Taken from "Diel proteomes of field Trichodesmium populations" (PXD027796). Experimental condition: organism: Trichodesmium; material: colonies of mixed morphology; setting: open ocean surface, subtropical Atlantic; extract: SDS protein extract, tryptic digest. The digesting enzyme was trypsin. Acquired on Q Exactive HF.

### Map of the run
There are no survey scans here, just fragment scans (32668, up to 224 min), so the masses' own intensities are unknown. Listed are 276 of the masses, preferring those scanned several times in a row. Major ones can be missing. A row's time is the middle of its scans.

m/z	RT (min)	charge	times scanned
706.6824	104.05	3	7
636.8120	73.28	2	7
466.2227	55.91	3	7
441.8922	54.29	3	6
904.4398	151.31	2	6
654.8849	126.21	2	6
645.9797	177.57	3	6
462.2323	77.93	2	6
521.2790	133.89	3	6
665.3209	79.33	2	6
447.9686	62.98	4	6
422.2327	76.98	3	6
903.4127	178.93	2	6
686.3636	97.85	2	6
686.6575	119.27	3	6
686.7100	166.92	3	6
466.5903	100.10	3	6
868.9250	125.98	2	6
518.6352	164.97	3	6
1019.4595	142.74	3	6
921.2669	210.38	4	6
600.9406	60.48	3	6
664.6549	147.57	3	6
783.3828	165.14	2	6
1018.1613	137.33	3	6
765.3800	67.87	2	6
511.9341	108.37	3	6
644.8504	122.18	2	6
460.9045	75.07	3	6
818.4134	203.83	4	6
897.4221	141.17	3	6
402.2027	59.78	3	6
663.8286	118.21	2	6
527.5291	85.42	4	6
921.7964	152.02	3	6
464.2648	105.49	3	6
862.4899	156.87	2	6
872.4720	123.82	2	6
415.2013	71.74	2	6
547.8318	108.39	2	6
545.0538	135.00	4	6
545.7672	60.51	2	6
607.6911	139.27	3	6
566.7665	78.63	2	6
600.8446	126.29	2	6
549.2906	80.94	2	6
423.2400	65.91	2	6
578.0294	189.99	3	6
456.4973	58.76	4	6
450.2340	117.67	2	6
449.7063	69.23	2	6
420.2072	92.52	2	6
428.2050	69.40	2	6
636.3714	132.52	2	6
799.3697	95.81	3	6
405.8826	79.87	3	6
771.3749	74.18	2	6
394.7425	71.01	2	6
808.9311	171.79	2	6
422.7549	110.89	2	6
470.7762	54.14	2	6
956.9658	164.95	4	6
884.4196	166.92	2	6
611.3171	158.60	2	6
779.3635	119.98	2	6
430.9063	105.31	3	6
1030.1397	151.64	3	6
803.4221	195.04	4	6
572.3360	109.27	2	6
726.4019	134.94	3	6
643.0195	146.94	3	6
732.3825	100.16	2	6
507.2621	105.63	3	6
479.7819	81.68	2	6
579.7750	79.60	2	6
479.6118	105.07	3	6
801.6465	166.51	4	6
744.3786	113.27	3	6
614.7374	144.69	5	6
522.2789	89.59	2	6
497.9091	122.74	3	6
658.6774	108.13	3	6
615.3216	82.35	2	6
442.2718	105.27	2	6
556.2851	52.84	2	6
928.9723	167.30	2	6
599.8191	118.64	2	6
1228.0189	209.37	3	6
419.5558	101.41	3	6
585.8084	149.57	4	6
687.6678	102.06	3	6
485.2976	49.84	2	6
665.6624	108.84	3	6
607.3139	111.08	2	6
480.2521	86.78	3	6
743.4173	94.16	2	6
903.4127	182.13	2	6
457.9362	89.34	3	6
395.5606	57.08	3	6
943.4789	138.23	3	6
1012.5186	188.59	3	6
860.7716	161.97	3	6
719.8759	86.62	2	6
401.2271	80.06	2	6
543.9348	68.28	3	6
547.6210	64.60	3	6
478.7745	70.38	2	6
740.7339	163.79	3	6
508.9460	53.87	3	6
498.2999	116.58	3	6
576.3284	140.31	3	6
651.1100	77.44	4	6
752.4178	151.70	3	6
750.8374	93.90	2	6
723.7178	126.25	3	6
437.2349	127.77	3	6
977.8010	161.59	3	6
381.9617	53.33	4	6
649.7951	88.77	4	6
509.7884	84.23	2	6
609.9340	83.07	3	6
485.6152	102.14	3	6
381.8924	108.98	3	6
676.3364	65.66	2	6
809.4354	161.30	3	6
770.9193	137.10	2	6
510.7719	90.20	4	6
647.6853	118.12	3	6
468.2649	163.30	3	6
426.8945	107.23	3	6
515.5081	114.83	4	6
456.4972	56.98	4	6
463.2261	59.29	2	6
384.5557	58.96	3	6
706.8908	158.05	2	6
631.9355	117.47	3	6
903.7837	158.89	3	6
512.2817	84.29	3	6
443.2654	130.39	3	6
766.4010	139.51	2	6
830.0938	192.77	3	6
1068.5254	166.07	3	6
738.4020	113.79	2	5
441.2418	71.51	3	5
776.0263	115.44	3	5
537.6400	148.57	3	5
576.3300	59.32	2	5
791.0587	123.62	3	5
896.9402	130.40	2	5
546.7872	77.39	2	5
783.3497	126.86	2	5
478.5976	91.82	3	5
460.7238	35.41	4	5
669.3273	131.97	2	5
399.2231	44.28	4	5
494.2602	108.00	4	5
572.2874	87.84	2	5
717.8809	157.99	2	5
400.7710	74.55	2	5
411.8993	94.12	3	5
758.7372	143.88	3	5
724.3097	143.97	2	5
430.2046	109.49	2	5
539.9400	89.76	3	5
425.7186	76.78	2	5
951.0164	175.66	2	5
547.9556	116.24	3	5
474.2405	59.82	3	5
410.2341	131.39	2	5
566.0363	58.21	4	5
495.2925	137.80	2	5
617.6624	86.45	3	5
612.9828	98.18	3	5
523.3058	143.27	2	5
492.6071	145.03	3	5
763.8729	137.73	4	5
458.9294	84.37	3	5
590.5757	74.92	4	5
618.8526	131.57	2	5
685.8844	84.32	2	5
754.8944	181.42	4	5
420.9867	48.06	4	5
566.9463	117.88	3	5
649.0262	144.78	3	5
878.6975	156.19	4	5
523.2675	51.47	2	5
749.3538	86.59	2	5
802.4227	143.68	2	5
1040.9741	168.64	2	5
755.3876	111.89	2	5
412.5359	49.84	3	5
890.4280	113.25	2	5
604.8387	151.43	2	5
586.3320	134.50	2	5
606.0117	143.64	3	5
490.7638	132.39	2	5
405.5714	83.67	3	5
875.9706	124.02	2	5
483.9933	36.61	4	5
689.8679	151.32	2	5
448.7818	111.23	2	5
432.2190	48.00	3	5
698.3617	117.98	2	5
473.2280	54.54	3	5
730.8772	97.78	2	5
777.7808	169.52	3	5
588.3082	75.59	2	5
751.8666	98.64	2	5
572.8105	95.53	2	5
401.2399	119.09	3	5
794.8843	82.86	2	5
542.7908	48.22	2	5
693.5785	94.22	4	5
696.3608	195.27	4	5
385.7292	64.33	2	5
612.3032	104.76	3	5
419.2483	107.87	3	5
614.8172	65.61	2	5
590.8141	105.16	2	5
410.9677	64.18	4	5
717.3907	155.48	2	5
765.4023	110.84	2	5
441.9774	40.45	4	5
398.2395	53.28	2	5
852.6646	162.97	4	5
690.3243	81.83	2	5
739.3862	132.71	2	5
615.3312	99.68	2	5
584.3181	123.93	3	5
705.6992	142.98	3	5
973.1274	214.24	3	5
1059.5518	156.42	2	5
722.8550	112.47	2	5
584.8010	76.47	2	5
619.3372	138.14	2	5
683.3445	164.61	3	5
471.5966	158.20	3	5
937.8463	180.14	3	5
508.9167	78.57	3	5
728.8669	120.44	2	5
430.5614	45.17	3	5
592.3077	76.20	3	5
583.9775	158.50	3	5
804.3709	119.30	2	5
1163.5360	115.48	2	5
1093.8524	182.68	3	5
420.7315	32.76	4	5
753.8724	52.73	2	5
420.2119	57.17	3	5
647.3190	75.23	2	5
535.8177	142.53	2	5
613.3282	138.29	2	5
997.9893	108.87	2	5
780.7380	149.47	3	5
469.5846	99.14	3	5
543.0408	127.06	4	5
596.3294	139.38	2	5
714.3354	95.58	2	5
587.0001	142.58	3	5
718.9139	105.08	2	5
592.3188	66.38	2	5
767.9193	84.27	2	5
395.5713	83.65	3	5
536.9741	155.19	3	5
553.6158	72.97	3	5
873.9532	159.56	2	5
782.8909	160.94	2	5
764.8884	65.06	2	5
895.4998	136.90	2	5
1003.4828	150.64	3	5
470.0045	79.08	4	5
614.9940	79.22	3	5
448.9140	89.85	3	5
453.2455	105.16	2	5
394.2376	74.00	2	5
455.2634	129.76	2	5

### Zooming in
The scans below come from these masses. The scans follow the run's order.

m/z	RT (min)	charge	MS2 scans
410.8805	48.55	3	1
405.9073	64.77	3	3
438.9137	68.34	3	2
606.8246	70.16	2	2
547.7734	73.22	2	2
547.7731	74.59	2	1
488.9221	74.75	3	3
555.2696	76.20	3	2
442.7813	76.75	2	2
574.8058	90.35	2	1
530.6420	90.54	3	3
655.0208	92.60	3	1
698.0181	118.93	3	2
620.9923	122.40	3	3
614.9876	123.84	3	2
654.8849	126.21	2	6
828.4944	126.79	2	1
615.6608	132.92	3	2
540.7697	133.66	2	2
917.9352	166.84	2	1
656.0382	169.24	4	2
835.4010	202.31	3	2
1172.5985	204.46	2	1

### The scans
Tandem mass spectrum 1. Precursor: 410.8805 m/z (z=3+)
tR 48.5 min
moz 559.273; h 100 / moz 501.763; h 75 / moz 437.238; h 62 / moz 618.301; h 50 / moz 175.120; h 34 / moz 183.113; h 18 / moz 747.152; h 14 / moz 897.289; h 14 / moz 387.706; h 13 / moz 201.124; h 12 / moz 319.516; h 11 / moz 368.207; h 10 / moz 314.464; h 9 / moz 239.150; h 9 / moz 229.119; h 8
Candidate: LDEVRPVSC[+57.0215]R
Assignment confidence: 99%
Runners-up: nothing close
What each peak is:
* 175.120 = y1
* 201.124 = a2
* 229.119 = b2
* 387.706 = y6^2
* 437.238 = y7^2
* 501.763 = y8^2
* 559.273 = y9^2
* 618.301 = y5

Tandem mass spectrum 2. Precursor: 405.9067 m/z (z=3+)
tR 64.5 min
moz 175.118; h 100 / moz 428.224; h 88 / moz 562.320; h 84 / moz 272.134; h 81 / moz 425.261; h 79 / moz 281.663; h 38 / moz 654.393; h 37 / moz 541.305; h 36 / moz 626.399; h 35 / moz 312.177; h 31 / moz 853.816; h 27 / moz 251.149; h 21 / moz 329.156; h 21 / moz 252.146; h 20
Candidate: RN[+0.9840]GVLLHIHR
Assignment confidence: 99%
Runners-up: nothing close
What each peak is:
* 175.118 = y1
* 251.149 = internal-LH
* 272.134 = b2
* 281.663 = y4^2
* 312.177 = y2
* 329.156 = b3
* 425.261 = y3
* 428.224 = b4
* 541.305 = b5
* 562.320 = y4
* 626.399 = a6
* 654.393 = b6

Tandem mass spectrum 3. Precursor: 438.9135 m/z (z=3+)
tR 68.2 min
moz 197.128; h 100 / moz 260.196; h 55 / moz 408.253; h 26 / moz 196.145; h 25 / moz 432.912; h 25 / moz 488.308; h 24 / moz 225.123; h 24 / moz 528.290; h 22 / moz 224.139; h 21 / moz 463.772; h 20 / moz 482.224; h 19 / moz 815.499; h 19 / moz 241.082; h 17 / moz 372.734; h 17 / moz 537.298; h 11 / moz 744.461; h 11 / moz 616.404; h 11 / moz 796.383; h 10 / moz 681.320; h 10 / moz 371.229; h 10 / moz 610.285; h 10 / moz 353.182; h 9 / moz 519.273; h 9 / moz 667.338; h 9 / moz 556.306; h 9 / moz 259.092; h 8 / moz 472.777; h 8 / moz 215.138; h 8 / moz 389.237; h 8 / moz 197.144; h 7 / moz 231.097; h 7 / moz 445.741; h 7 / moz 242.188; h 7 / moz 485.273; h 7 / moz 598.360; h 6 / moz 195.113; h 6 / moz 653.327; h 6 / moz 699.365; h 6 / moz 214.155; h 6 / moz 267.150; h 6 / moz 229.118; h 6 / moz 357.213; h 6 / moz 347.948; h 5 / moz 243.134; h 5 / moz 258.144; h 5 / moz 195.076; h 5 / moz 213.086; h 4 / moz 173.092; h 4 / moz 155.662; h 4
Candidate: QLEEAGAKVEIK
Assignment confidence: 99%
Runners-up: nothing close
What each peak is:
* 214.155 = a2
* 215.138 = internal-LE-28
* 224.139 = b2-18
* 225.123 = b2-17
* 229.118 = internal-VE
* 231.097 = internal-EE-28
* 241.082 = internal-EE-18
* 242.188 = y2-18
* 243.134 = internal-LE
* 259.092 = internal-EE
* 260.196 = y2
* 353.182 = b3-18
* 357.213 = internal-KVE
* 371.229 = y3-18
* 372.734 = y7^2
* 389.237 = y3
* 408.253 = y8^2
* 432.912 = p-18^3
* 463.772 = y9-18^2
* 472.777 = y9^2
* 482.224 = b4-18
* 488.308 = y4
* 528.290 = y10-18^2
* 537.298 = y10^2
* 610.285 = b6-18
* 616.404 = y5
* 681.320 = b7-18
* 744.461 = y7
* 815.499 = y8

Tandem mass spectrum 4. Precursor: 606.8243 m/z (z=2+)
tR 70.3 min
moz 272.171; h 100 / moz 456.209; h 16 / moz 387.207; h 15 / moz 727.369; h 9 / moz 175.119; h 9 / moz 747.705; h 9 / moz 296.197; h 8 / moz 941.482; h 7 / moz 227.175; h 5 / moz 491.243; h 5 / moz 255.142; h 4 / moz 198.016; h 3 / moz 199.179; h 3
Candidate: ILC[+57.0215]VPDKDPR
Assignment confidence: 99%
Runners-up: nothing close
What each peak is:
* 175.119 = y1
* 199.179 = a2
* 227.175 = b2
* 255.142 = y2-17
* 272.171 = y2
* 387.207 = b3
* 456.209 = internal-PDKD
* 727.369 = y6
* 941.482 = b8

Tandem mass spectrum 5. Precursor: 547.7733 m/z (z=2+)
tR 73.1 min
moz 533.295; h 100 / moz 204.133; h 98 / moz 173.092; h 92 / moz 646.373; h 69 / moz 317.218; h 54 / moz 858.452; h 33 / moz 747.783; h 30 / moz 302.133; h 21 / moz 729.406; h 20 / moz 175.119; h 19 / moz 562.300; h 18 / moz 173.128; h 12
Candidate: TAEM[+15.9949]LSELGK
Assignment confidence: 99%
Runners-up: nothing close
What each peak is:
* 173.092 = b2
* 204.133 = y2
* 302.133 = b3
* 317.218 = y3
* 533.295 = y5
* 646.373 = y6
* 858.452 = y8-64

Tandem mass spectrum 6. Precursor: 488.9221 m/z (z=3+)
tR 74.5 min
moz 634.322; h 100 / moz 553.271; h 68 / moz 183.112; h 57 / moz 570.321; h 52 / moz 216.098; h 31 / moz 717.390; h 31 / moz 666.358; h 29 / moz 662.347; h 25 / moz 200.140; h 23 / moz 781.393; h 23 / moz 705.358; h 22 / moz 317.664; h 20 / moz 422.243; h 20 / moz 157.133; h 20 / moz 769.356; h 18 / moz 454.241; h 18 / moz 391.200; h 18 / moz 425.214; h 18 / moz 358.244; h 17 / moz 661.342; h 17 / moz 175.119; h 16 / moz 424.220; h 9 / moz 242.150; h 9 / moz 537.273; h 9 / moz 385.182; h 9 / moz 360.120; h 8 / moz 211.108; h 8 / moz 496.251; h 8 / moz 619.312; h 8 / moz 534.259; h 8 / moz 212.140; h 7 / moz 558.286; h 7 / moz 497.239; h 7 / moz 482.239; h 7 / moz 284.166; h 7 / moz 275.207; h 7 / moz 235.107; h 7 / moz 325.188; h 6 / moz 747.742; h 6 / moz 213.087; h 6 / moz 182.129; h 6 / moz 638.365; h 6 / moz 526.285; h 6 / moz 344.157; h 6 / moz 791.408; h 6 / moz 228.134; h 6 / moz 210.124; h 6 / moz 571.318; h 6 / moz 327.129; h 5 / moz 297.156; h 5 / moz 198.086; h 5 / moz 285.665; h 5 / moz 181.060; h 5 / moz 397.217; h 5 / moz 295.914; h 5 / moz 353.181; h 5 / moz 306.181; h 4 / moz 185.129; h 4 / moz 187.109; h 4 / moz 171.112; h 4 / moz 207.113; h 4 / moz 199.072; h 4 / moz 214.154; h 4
Candidate: not identified

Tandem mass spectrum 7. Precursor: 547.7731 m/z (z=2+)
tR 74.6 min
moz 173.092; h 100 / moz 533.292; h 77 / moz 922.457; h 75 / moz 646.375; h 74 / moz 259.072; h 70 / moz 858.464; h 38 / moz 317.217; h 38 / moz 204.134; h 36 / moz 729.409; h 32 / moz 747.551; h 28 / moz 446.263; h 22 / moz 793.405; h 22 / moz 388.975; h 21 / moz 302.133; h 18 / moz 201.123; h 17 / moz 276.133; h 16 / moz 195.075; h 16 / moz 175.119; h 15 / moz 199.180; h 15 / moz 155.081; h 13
Same precursor as scan 5, but 2 min later. The peaks in common include scan 5's b2, b3, y2, y3, y5 and y6.
Candidate: TAEM[+15.9949]LSELGK
Assignment confidence: 99%
Runners-up: nothing close
What each peak is:
* 155.081 = b2-18
* 173.092 = b2
* 201.123 = internal-LS
* 204.134 = y2
* 302.133 = b3
* 317.217 = y3
* 446.263 = y4
* 533.292 = y5
* 646.375 = y6
* 729.409 = y7-64
* 793.405 = y7
* 922.457 = y8

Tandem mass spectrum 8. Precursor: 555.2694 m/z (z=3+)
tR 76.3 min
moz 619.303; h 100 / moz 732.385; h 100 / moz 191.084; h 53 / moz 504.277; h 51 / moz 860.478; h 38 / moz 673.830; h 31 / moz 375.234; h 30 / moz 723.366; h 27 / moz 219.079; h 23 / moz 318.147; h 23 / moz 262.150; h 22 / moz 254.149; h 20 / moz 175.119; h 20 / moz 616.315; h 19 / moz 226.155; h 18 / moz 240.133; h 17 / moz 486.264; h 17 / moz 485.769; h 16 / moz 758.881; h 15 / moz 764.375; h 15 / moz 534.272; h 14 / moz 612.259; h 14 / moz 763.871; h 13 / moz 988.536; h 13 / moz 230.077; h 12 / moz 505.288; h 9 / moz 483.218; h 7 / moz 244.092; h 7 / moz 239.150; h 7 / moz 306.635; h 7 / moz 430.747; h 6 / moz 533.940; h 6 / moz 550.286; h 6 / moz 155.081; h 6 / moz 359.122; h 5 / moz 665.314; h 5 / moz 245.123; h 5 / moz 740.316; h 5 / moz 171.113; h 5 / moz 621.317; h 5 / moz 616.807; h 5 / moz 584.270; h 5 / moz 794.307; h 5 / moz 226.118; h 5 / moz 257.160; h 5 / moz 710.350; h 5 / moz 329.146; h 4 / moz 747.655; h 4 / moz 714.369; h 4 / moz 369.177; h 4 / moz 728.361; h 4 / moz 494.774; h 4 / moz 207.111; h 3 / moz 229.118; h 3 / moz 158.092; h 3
Candidate: no confident match

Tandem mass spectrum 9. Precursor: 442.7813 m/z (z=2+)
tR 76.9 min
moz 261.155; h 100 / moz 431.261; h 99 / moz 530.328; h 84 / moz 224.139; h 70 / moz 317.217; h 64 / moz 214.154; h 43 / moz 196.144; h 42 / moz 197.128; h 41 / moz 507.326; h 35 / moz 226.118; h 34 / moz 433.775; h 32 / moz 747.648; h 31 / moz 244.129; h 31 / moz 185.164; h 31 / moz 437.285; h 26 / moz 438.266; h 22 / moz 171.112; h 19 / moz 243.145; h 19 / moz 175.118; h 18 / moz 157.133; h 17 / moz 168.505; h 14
Candidate: no peptide assigned

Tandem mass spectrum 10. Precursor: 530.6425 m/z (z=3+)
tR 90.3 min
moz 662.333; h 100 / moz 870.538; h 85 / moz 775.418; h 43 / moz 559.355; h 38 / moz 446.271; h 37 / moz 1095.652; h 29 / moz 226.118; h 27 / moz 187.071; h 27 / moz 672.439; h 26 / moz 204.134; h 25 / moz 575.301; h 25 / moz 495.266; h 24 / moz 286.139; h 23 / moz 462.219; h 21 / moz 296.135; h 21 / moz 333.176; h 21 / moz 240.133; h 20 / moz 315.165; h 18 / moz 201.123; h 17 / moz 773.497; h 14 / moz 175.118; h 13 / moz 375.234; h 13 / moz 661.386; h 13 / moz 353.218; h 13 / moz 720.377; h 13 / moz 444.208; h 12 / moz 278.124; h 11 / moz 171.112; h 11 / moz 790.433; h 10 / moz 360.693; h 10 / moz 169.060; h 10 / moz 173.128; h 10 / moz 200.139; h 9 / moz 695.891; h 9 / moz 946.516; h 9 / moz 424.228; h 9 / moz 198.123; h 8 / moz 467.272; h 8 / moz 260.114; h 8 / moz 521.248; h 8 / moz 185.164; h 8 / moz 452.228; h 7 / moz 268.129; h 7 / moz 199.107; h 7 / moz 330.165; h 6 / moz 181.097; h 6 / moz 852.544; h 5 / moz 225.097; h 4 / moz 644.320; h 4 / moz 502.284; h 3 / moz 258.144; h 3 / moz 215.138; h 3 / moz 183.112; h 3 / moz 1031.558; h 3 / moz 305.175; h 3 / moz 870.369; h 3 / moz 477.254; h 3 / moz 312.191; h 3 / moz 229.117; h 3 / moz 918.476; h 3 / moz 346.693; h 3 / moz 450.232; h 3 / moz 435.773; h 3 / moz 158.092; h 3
Candidate: AKASHPQPTLLALSR
Assignment confidence: 99%
Runners-up: nothing close
What each peak is:
* 158.092 = y1-17
* 175.118 = y1
* 183.112 = b2-17
* 200.139 = b2
* 278.124 = internal-ASH-18
* 296.135 = internal-ASH
* 312.191 = internal-PTL
* 360.693 = b7^2
* 375.234 = y3
* 424.228 = internal-KASH
* 435.773 = y8^2
* 446.271 = y4
* 467.272 = a5
* 477.254 = b5-18
* 495.266 = b5
* 559.355 = y5
* 672.439 = y6
* 695.891 = y13^2
* 720.377 = b7
* 870.538 = y8
* 918.476 = b9
* 1031.558 = b10
* 1095.652 = y10
Probable co-eluting peptide: EGVISLEEGK [z=2] - b2 187.071, y2 204.134, b3 286.139, y3 333.176, y4 462.219, y5 575.301, y6 662.333, y7 775.418

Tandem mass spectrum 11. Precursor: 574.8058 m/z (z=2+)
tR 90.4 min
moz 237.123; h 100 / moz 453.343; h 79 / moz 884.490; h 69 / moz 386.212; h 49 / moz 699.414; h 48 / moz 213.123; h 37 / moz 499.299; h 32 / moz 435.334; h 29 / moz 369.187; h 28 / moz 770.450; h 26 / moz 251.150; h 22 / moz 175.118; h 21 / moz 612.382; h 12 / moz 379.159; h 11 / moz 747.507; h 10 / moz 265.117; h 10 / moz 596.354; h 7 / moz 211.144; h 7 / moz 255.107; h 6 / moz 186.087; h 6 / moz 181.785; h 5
Candidate: TYNASLIPNR
Assignment confidence: 99%
Runners-up: nothing close
What each peak is:
* 175.118 = y1
* 186.087 = internal-NA
* 211.144 = internal-IP
* 237.123 = a2
* 265.117 = b2
* 369.187 = y3-17
* 379.159 = b3
* 386.212 = y3
* 499.299 = y4
* 612.382 = y5
* 699.414 = y6
* 770.450 = y7
* 884.490 = y8

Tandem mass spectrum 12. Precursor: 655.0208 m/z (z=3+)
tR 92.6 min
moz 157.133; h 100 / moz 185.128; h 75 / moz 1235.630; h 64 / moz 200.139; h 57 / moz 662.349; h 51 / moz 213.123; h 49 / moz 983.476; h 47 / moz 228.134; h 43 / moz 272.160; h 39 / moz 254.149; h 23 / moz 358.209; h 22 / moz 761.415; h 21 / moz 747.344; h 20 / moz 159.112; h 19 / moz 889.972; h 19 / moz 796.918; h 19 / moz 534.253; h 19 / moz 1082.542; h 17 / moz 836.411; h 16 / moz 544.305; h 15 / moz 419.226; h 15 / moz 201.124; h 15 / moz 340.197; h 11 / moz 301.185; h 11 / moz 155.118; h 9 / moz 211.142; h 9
Candidate: ALSVGTKAPEFTVKDTNGK
Assignment confidence: 90%
Runners-up: nothing close
What each peak is:
* 157.133 = a2
* 185.128 = b2
* 200.139 = internal-KA
* 201.124 = internal-LS
* 254.149 = b3-18
* 272.160 = b3
* 301.185 = internal-TKA
* 358.209 = internal-GTKA
* 419.226 = y4
* 534.253 = y5
* 662.349 = y6
* 761.415 = y7
* 796.918 = y15^2
* 889.972 = y17^2
* 1235.630 = y11

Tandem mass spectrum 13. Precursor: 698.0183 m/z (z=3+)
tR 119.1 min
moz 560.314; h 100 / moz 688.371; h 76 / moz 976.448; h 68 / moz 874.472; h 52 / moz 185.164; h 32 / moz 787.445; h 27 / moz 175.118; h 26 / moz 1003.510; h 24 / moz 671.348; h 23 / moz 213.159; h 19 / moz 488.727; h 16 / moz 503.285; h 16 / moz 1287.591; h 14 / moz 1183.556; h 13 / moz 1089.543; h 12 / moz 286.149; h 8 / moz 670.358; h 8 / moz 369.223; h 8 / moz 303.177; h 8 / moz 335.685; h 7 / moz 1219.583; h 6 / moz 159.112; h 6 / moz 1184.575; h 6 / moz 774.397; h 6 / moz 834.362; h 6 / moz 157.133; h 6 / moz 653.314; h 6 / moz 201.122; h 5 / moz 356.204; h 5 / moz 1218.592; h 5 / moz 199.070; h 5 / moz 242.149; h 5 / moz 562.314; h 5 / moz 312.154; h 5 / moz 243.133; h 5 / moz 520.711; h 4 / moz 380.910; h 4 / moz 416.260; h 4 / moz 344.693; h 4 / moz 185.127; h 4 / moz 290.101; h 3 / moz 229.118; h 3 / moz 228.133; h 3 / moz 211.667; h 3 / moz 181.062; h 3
Candidate: AAGRFPSSSDLESVQGSIQR
Assignment confidence: 99%
Runners-up: nothing close
What each peak is:
* 175.118 = y1
* 201.122 = internal-SI
* 228.133 = internal-VQ
* 229.118 = internal-DL
* 242.149 = internal-IQ
* 243.133 = b5-18^2
* 286.149 = y2-17
* 303.177 = y2
* 335.685 = y6-18^2
* 344.693 = y6^2
* 356.204 = b4
* 416.260 = y3
* 488.727 = b10^2
* 503.285 = y4
* 560.314 = y5
* 653.314 = b13^2
* 670.358 = y6-18
* 671.348 = y6-17
* 688.371 = y6
* 774.397 = b8
* 787.445 = y7
* 874.472 = y8
* 976.448 = b10
* 1003.510 = y9
* 1089.543 = b11
* 1287.591 = b13-18

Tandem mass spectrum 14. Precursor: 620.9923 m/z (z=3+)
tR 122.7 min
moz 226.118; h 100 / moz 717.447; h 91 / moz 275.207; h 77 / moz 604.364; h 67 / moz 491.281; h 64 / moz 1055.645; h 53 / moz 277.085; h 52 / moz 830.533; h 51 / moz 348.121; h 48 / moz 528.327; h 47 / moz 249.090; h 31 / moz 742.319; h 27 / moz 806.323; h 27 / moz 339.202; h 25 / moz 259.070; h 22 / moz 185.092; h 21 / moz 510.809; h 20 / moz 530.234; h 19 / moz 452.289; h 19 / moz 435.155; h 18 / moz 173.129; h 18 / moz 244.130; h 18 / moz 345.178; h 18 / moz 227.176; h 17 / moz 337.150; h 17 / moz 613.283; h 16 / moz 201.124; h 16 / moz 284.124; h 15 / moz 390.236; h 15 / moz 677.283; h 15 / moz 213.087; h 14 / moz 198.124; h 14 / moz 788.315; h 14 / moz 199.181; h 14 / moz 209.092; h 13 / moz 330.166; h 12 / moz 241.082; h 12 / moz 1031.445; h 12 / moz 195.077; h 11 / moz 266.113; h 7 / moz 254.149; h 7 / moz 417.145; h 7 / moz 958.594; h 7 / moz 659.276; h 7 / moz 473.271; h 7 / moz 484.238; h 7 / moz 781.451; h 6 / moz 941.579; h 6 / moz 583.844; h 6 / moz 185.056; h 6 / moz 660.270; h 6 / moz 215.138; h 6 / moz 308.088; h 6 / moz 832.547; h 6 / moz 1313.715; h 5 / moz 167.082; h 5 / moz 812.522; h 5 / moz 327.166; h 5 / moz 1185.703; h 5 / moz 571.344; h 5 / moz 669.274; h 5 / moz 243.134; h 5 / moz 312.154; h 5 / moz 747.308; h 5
Candidate: M[+15.9949]EASLEEPQILITDKK
Assignment confidence: 99%
Runners-up: nothing close
What each peak is:
* 173.129 = internal-SL-28
* 198.124 = internal-PQ-28
* 199.181 = internal-IL-28
* 201.124 = internal-SL
* 213.087 = b2-64
* 215.138 = internal-IT
* 226.118 = internal-PQ
* 227.176 = internal-IL
* 243.134 = internal-LE
* 244.130 = internal-DK
* 249.090 = a2
* 259.070 = b2-18
* 275.207 = y2
* 277.085 = b2
* 284.124 = b3-64
* 312.154 = internal-SLE-18
* 327.166 = internal-TDK-18
* 330.166 = internal-SLE
* 339.202 = internal-PQI
* 345.178 = internal-TDK
* 348.121 = b3
* 390.236 = y3
* 417.145 = b4-18
* 435.155 = b4
* 452.289 = internal-PQIL
* 473.271 = y4-18
* 484.238 = b5-64
* 491.281 = y4
* 528.327 = y9^2
* 530.234 = b5-18
* 583.844 = y10-18^2
* 604.364 = y5
* 613.283 = b6-64
* 659.276 = b6-18
* 677.283 = b6
* 717.447 = y6
* 788.315 = b7-18
* 806.323 = b7
* 812.522 = y7-18
* 830.533 = y7
* 941.579 = y8-17
* 958.594 = y8
* 1031.445 = b9
* 1055.645 = y9
* 1313.715 = y11

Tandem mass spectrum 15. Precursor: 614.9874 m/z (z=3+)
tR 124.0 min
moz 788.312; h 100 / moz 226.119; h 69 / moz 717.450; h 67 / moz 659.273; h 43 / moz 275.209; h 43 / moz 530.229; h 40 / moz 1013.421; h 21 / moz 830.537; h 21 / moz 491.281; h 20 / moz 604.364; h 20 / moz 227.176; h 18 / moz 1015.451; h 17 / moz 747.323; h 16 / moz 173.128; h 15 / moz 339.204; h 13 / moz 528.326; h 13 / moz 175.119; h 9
Candidate: M[+15.9949]EASLE[-18.0106]EPQILITDKK
Assignment confidence: 35%
Runners-up: M[+15.9949]EASLEE[-18.0106]PQILITDKK (20%); M[+15.9949]E[-18.0106]ASLEEPQILITDKK (20%); M[+15.9949]EAS[-18.0106]LEEPQILITDKK (15%)
What each peak is (top candidate):
* 226.119 = internal-PQ
* 227.176 = internal-IL
* 275.209 = y2
* 339.204 = internal-PQI
* 491.281 = y4
* 528.326 = y9^2
* 530.229 = b5-18
* 604.364 = y5
* 659.273 = b6
* 717.450 = y6
* 788.312 = b7
* 830.537 = y7
* 1013.421 = b9

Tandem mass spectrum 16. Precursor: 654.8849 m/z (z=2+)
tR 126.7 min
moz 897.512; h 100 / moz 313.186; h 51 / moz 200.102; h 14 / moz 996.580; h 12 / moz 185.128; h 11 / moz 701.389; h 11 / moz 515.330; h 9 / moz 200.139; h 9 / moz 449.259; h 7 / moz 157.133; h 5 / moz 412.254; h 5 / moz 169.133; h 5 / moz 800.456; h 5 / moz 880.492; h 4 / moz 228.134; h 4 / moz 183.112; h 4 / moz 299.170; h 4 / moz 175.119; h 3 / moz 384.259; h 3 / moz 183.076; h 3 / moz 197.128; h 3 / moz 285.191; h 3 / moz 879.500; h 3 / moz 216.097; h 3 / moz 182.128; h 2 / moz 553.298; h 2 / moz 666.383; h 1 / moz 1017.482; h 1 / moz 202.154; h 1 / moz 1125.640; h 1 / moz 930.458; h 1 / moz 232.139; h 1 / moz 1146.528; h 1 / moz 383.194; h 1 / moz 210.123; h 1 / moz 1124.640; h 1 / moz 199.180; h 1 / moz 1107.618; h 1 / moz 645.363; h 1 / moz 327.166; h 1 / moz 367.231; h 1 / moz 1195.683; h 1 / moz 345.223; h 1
Candidate: not identified

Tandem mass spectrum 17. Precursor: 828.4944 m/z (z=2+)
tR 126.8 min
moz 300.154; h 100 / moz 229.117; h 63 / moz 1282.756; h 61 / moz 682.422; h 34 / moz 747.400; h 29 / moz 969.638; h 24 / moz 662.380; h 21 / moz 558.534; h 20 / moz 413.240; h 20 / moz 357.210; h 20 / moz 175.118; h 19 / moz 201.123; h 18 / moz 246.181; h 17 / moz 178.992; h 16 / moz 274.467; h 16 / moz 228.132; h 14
Candidate: VEAIIRPFKLDQVK
Assignment confidence: 90%
Runners-up: nothing close
What each peak is:
* 201.123 = a2
* 228.132 = internal-QV
* 229.117 = b2
* 246.181 = y2
* 300.154 = b3
* 357.210 = y3-17
* 413.240 = b4
* 682.422 = b6
* 1282.756 = b11

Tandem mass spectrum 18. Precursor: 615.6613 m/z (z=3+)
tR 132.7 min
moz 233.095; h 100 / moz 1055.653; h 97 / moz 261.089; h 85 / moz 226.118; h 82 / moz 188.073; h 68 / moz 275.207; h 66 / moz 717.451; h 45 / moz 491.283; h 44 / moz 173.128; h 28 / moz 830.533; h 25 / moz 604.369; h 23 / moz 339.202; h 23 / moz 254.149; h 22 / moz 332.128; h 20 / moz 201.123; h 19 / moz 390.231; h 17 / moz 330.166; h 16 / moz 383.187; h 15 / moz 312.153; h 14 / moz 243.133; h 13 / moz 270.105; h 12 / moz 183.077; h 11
Relative to scan 14, the neutral mass is about 15.99 Da lighter. The peaks in common include scan 14's y2, y3, y4, y5, y6, y7 and y9. Moved by the same mass: that scan's b2 to 261.089, b3 to 332.128.
Candidate: MEASLEEPQILITDKK
Assignment confidence: 99%
Runners-up: nothing close
What each peak is:
* 173.128 = internal-SL-28
* 201.123 = internal-SL
* 226.118 = internal-PQ
* 233.095 = a2
* 243.133 = internal-LE
* 261.089 = b2
* 275.207 = y2
* 312.153 = internal-SLE-18
* 330.166 = internal-SLE
* 332.128 = b3
* 339.202 = internal-PQI
* 390.231 = y3
* 491.283 = y4
* 604.369 = y5
* 717.451 = y6
* 830.533 = y7
* 1055.653 = y9

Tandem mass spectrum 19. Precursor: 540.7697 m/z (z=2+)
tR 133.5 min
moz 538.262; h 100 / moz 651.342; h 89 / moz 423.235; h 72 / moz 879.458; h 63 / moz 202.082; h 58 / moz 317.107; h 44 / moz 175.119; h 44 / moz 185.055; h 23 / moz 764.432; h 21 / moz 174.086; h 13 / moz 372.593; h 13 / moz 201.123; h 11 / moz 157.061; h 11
Candidate: NSDLLDFTR
Assignment confidence: 98%
Runners-up: nothing close
What each peak is:
* 174.086 = a2
* 175.119 = y1
* 185.055 = b2-17
* 202.082 = b2
* 317.107 = b3
* 423.235 = y3
* 538.262 = y4
* 651.342 = y5
* 764.432 = y6
* 879.458 = y7

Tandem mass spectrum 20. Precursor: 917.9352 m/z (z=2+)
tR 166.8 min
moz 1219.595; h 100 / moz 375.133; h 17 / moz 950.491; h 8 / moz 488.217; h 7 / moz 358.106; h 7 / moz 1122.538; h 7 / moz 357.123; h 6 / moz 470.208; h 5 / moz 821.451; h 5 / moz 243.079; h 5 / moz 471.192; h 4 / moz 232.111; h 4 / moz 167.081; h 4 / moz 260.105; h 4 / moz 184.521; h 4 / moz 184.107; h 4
Candidate: QMDLQPGDEFEISLGR
Assignment confidence: 90%
Runners-up: nothing close
What each peak is:
* 232.111 = a2
* 243.079 = b2-17
* 260.105 = b2
* 357.123 = b3-18
* 358.106 = b3-17
* 375.133 = b3
* 470.208 = b4-18
* 471.192 = b4-17
* 488.217 = b4
* 821.451 = y7
* 950.491 = y8
* 1122.538 = y10
* 1219.595 = y11

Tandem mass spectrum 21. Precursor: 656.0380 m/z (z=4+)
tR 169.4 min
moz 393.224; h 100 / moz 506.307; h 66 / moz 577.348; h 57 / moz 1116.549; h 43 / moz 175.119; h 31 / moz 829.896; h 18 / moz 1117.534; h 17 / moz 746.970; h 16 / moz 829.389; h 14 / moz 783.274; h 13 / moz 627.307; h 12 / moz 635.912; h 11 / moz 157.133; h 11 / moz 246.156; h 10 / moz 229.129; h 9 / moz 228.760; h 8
Candidate: QM[+15.9949]HSWDYSGPYHGYDGFAIFAR
Assignment confidence: 90%
Runners-up: nothing close
What each peak is:
* 175.119 = y1
* 229.129 = y2-17
* 246.156 = y2
* 393.224 = y3
* 506.307 = y4
* 577.348 = y5
* 627.307 = y11^2
* 829.389 = y15^2
* 829.896 = y15^2 isotope
* 1116.549 = y10

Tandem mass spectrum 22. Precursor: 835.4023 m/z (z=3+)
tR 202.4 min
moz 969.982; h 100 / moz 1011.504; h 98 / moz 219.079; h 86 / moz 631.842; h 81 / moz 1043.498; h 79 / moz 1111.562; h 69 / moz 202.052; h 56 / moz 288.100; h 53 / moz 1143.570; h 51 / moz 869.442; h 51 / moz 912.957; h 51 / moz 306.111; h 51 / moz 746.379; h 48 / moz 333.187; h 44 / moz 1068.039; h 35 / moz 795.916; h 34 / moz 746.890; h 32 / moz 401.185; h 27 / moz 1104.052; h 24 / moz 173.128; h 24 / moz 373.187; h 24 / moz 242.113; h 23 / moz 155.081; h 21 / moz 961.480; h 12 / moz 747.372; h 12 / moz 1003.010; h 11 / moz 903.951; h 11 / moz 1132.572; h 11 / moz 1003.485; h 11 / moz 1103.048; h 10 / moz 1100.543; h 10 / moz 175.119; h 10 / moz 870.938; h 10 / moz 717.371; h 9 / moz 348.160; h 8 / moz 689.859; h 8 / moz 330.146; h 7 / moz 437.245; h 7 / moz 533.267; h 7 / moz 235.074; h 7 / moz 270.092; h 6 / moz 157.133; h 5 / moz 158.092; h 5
Candidate: AM[+15.9949]SIM[+15.9949]NSFVNDIFERIAAEASR
Assignment confidence: 99%
Runners-up: nothing close
What each peak is:
* 155.081 = b2-64
* 158.092 = y1-17
* 175.119 = y1
* 219.079 = b2
* 235.074 = internal-M[+15.9949]S
* 242.113 = b3-64
* 288.100 = b3-18
* 306.111 = b3
* 330.146 = internal-M[+15.9949]SI-18
* 333.187 = y3
* 348.160 = internal-M[+15.9949]SI
* 401.185 = b4-18
* 437.245 = y8^2
* 533.267 = y5
* 631.842 = y11^2
* 746.379 = y13^2
* 795.916 = y14^2
* 869.442 = y15^2
* 903.951 = y16-18^2
* 912.957 = y16^2
* 961.480 = y17-17^2
* 969.982 = y17^2
* 1011.504 = y18-64^2
* 1043.498 = y18^2
* 1111.562 = y20-64^2
* 1132.572 = y10-17
* 1143.570 = y20^2

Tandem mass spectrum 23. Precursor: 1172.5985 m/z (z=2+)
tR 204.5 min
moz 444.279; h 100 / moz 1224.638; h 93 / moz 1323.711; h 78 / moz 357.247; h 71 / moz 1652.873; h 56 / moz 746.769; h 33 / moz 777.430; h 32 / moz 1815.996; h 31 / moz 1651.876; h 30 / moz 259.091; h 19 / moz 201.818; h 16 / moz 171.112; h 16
Candidate: GIEETYSQLVYNGLWFSPLK
Assignment confidence: 90%
Runners-up: nothing close
What each peak is:
* 171.112 = b2
* 259.091 = internal-EE
* 357.247 = y3
* 444.279 = y4
* 777.430 = y6
* 1224.638 = y10
* 1323.711 = y11
* 1651.876 = y14
* 1652.873 = y14 isotope

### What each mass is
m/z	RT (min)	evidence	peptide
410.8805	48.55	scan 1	LDEVRPVSC[+57.0215]R
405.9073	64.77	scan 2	RN[+0.9840]GVLLHIHR
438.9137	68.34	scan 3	QLEEAGAKVEIK
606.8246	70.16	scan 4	ILC[+57.0215]VPDKDPR
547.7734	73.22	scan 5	TAEM[+15.9949]LSELGK
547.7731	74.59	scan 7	TAEM[+15.9949]LSELGK
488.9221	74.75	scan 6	unknown
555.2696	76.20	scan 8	unknown
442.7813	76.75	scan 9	unknown
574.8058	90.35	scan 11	TYNASLIPNR
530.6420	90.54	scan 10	AKASHPQPTLLALSR
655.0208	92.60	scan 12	ALSVGTKAPEFTVKDTNGK
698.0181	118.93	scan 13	AAGRFPSSSDLESVQGSIQR
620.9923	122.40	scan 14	M[+15.9949]EASLEEPQILITDKK
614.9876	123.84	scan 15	M[+15.9949]EASLE[-18.0106]EPQILITDKK (site uncertain)
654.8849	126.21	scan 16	unknown
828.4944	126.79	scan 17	VEAIIRPFKLDQVK
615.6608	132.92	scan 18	MEASLEEPQILITDKK
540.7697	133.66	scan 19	NSDLLDFTR
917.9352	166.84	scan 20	QMDLQPGDEFEISLGR
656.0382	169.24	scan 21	QM[+15.9949]HSWDYSGPYHGYDGFAIFAR
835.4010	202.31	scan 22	AM[+15.9949]SIM[+15.9949]NSFVNDIFERIAAEASR
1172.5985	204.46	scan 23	GIEETYSQLVYNGLWFSPLK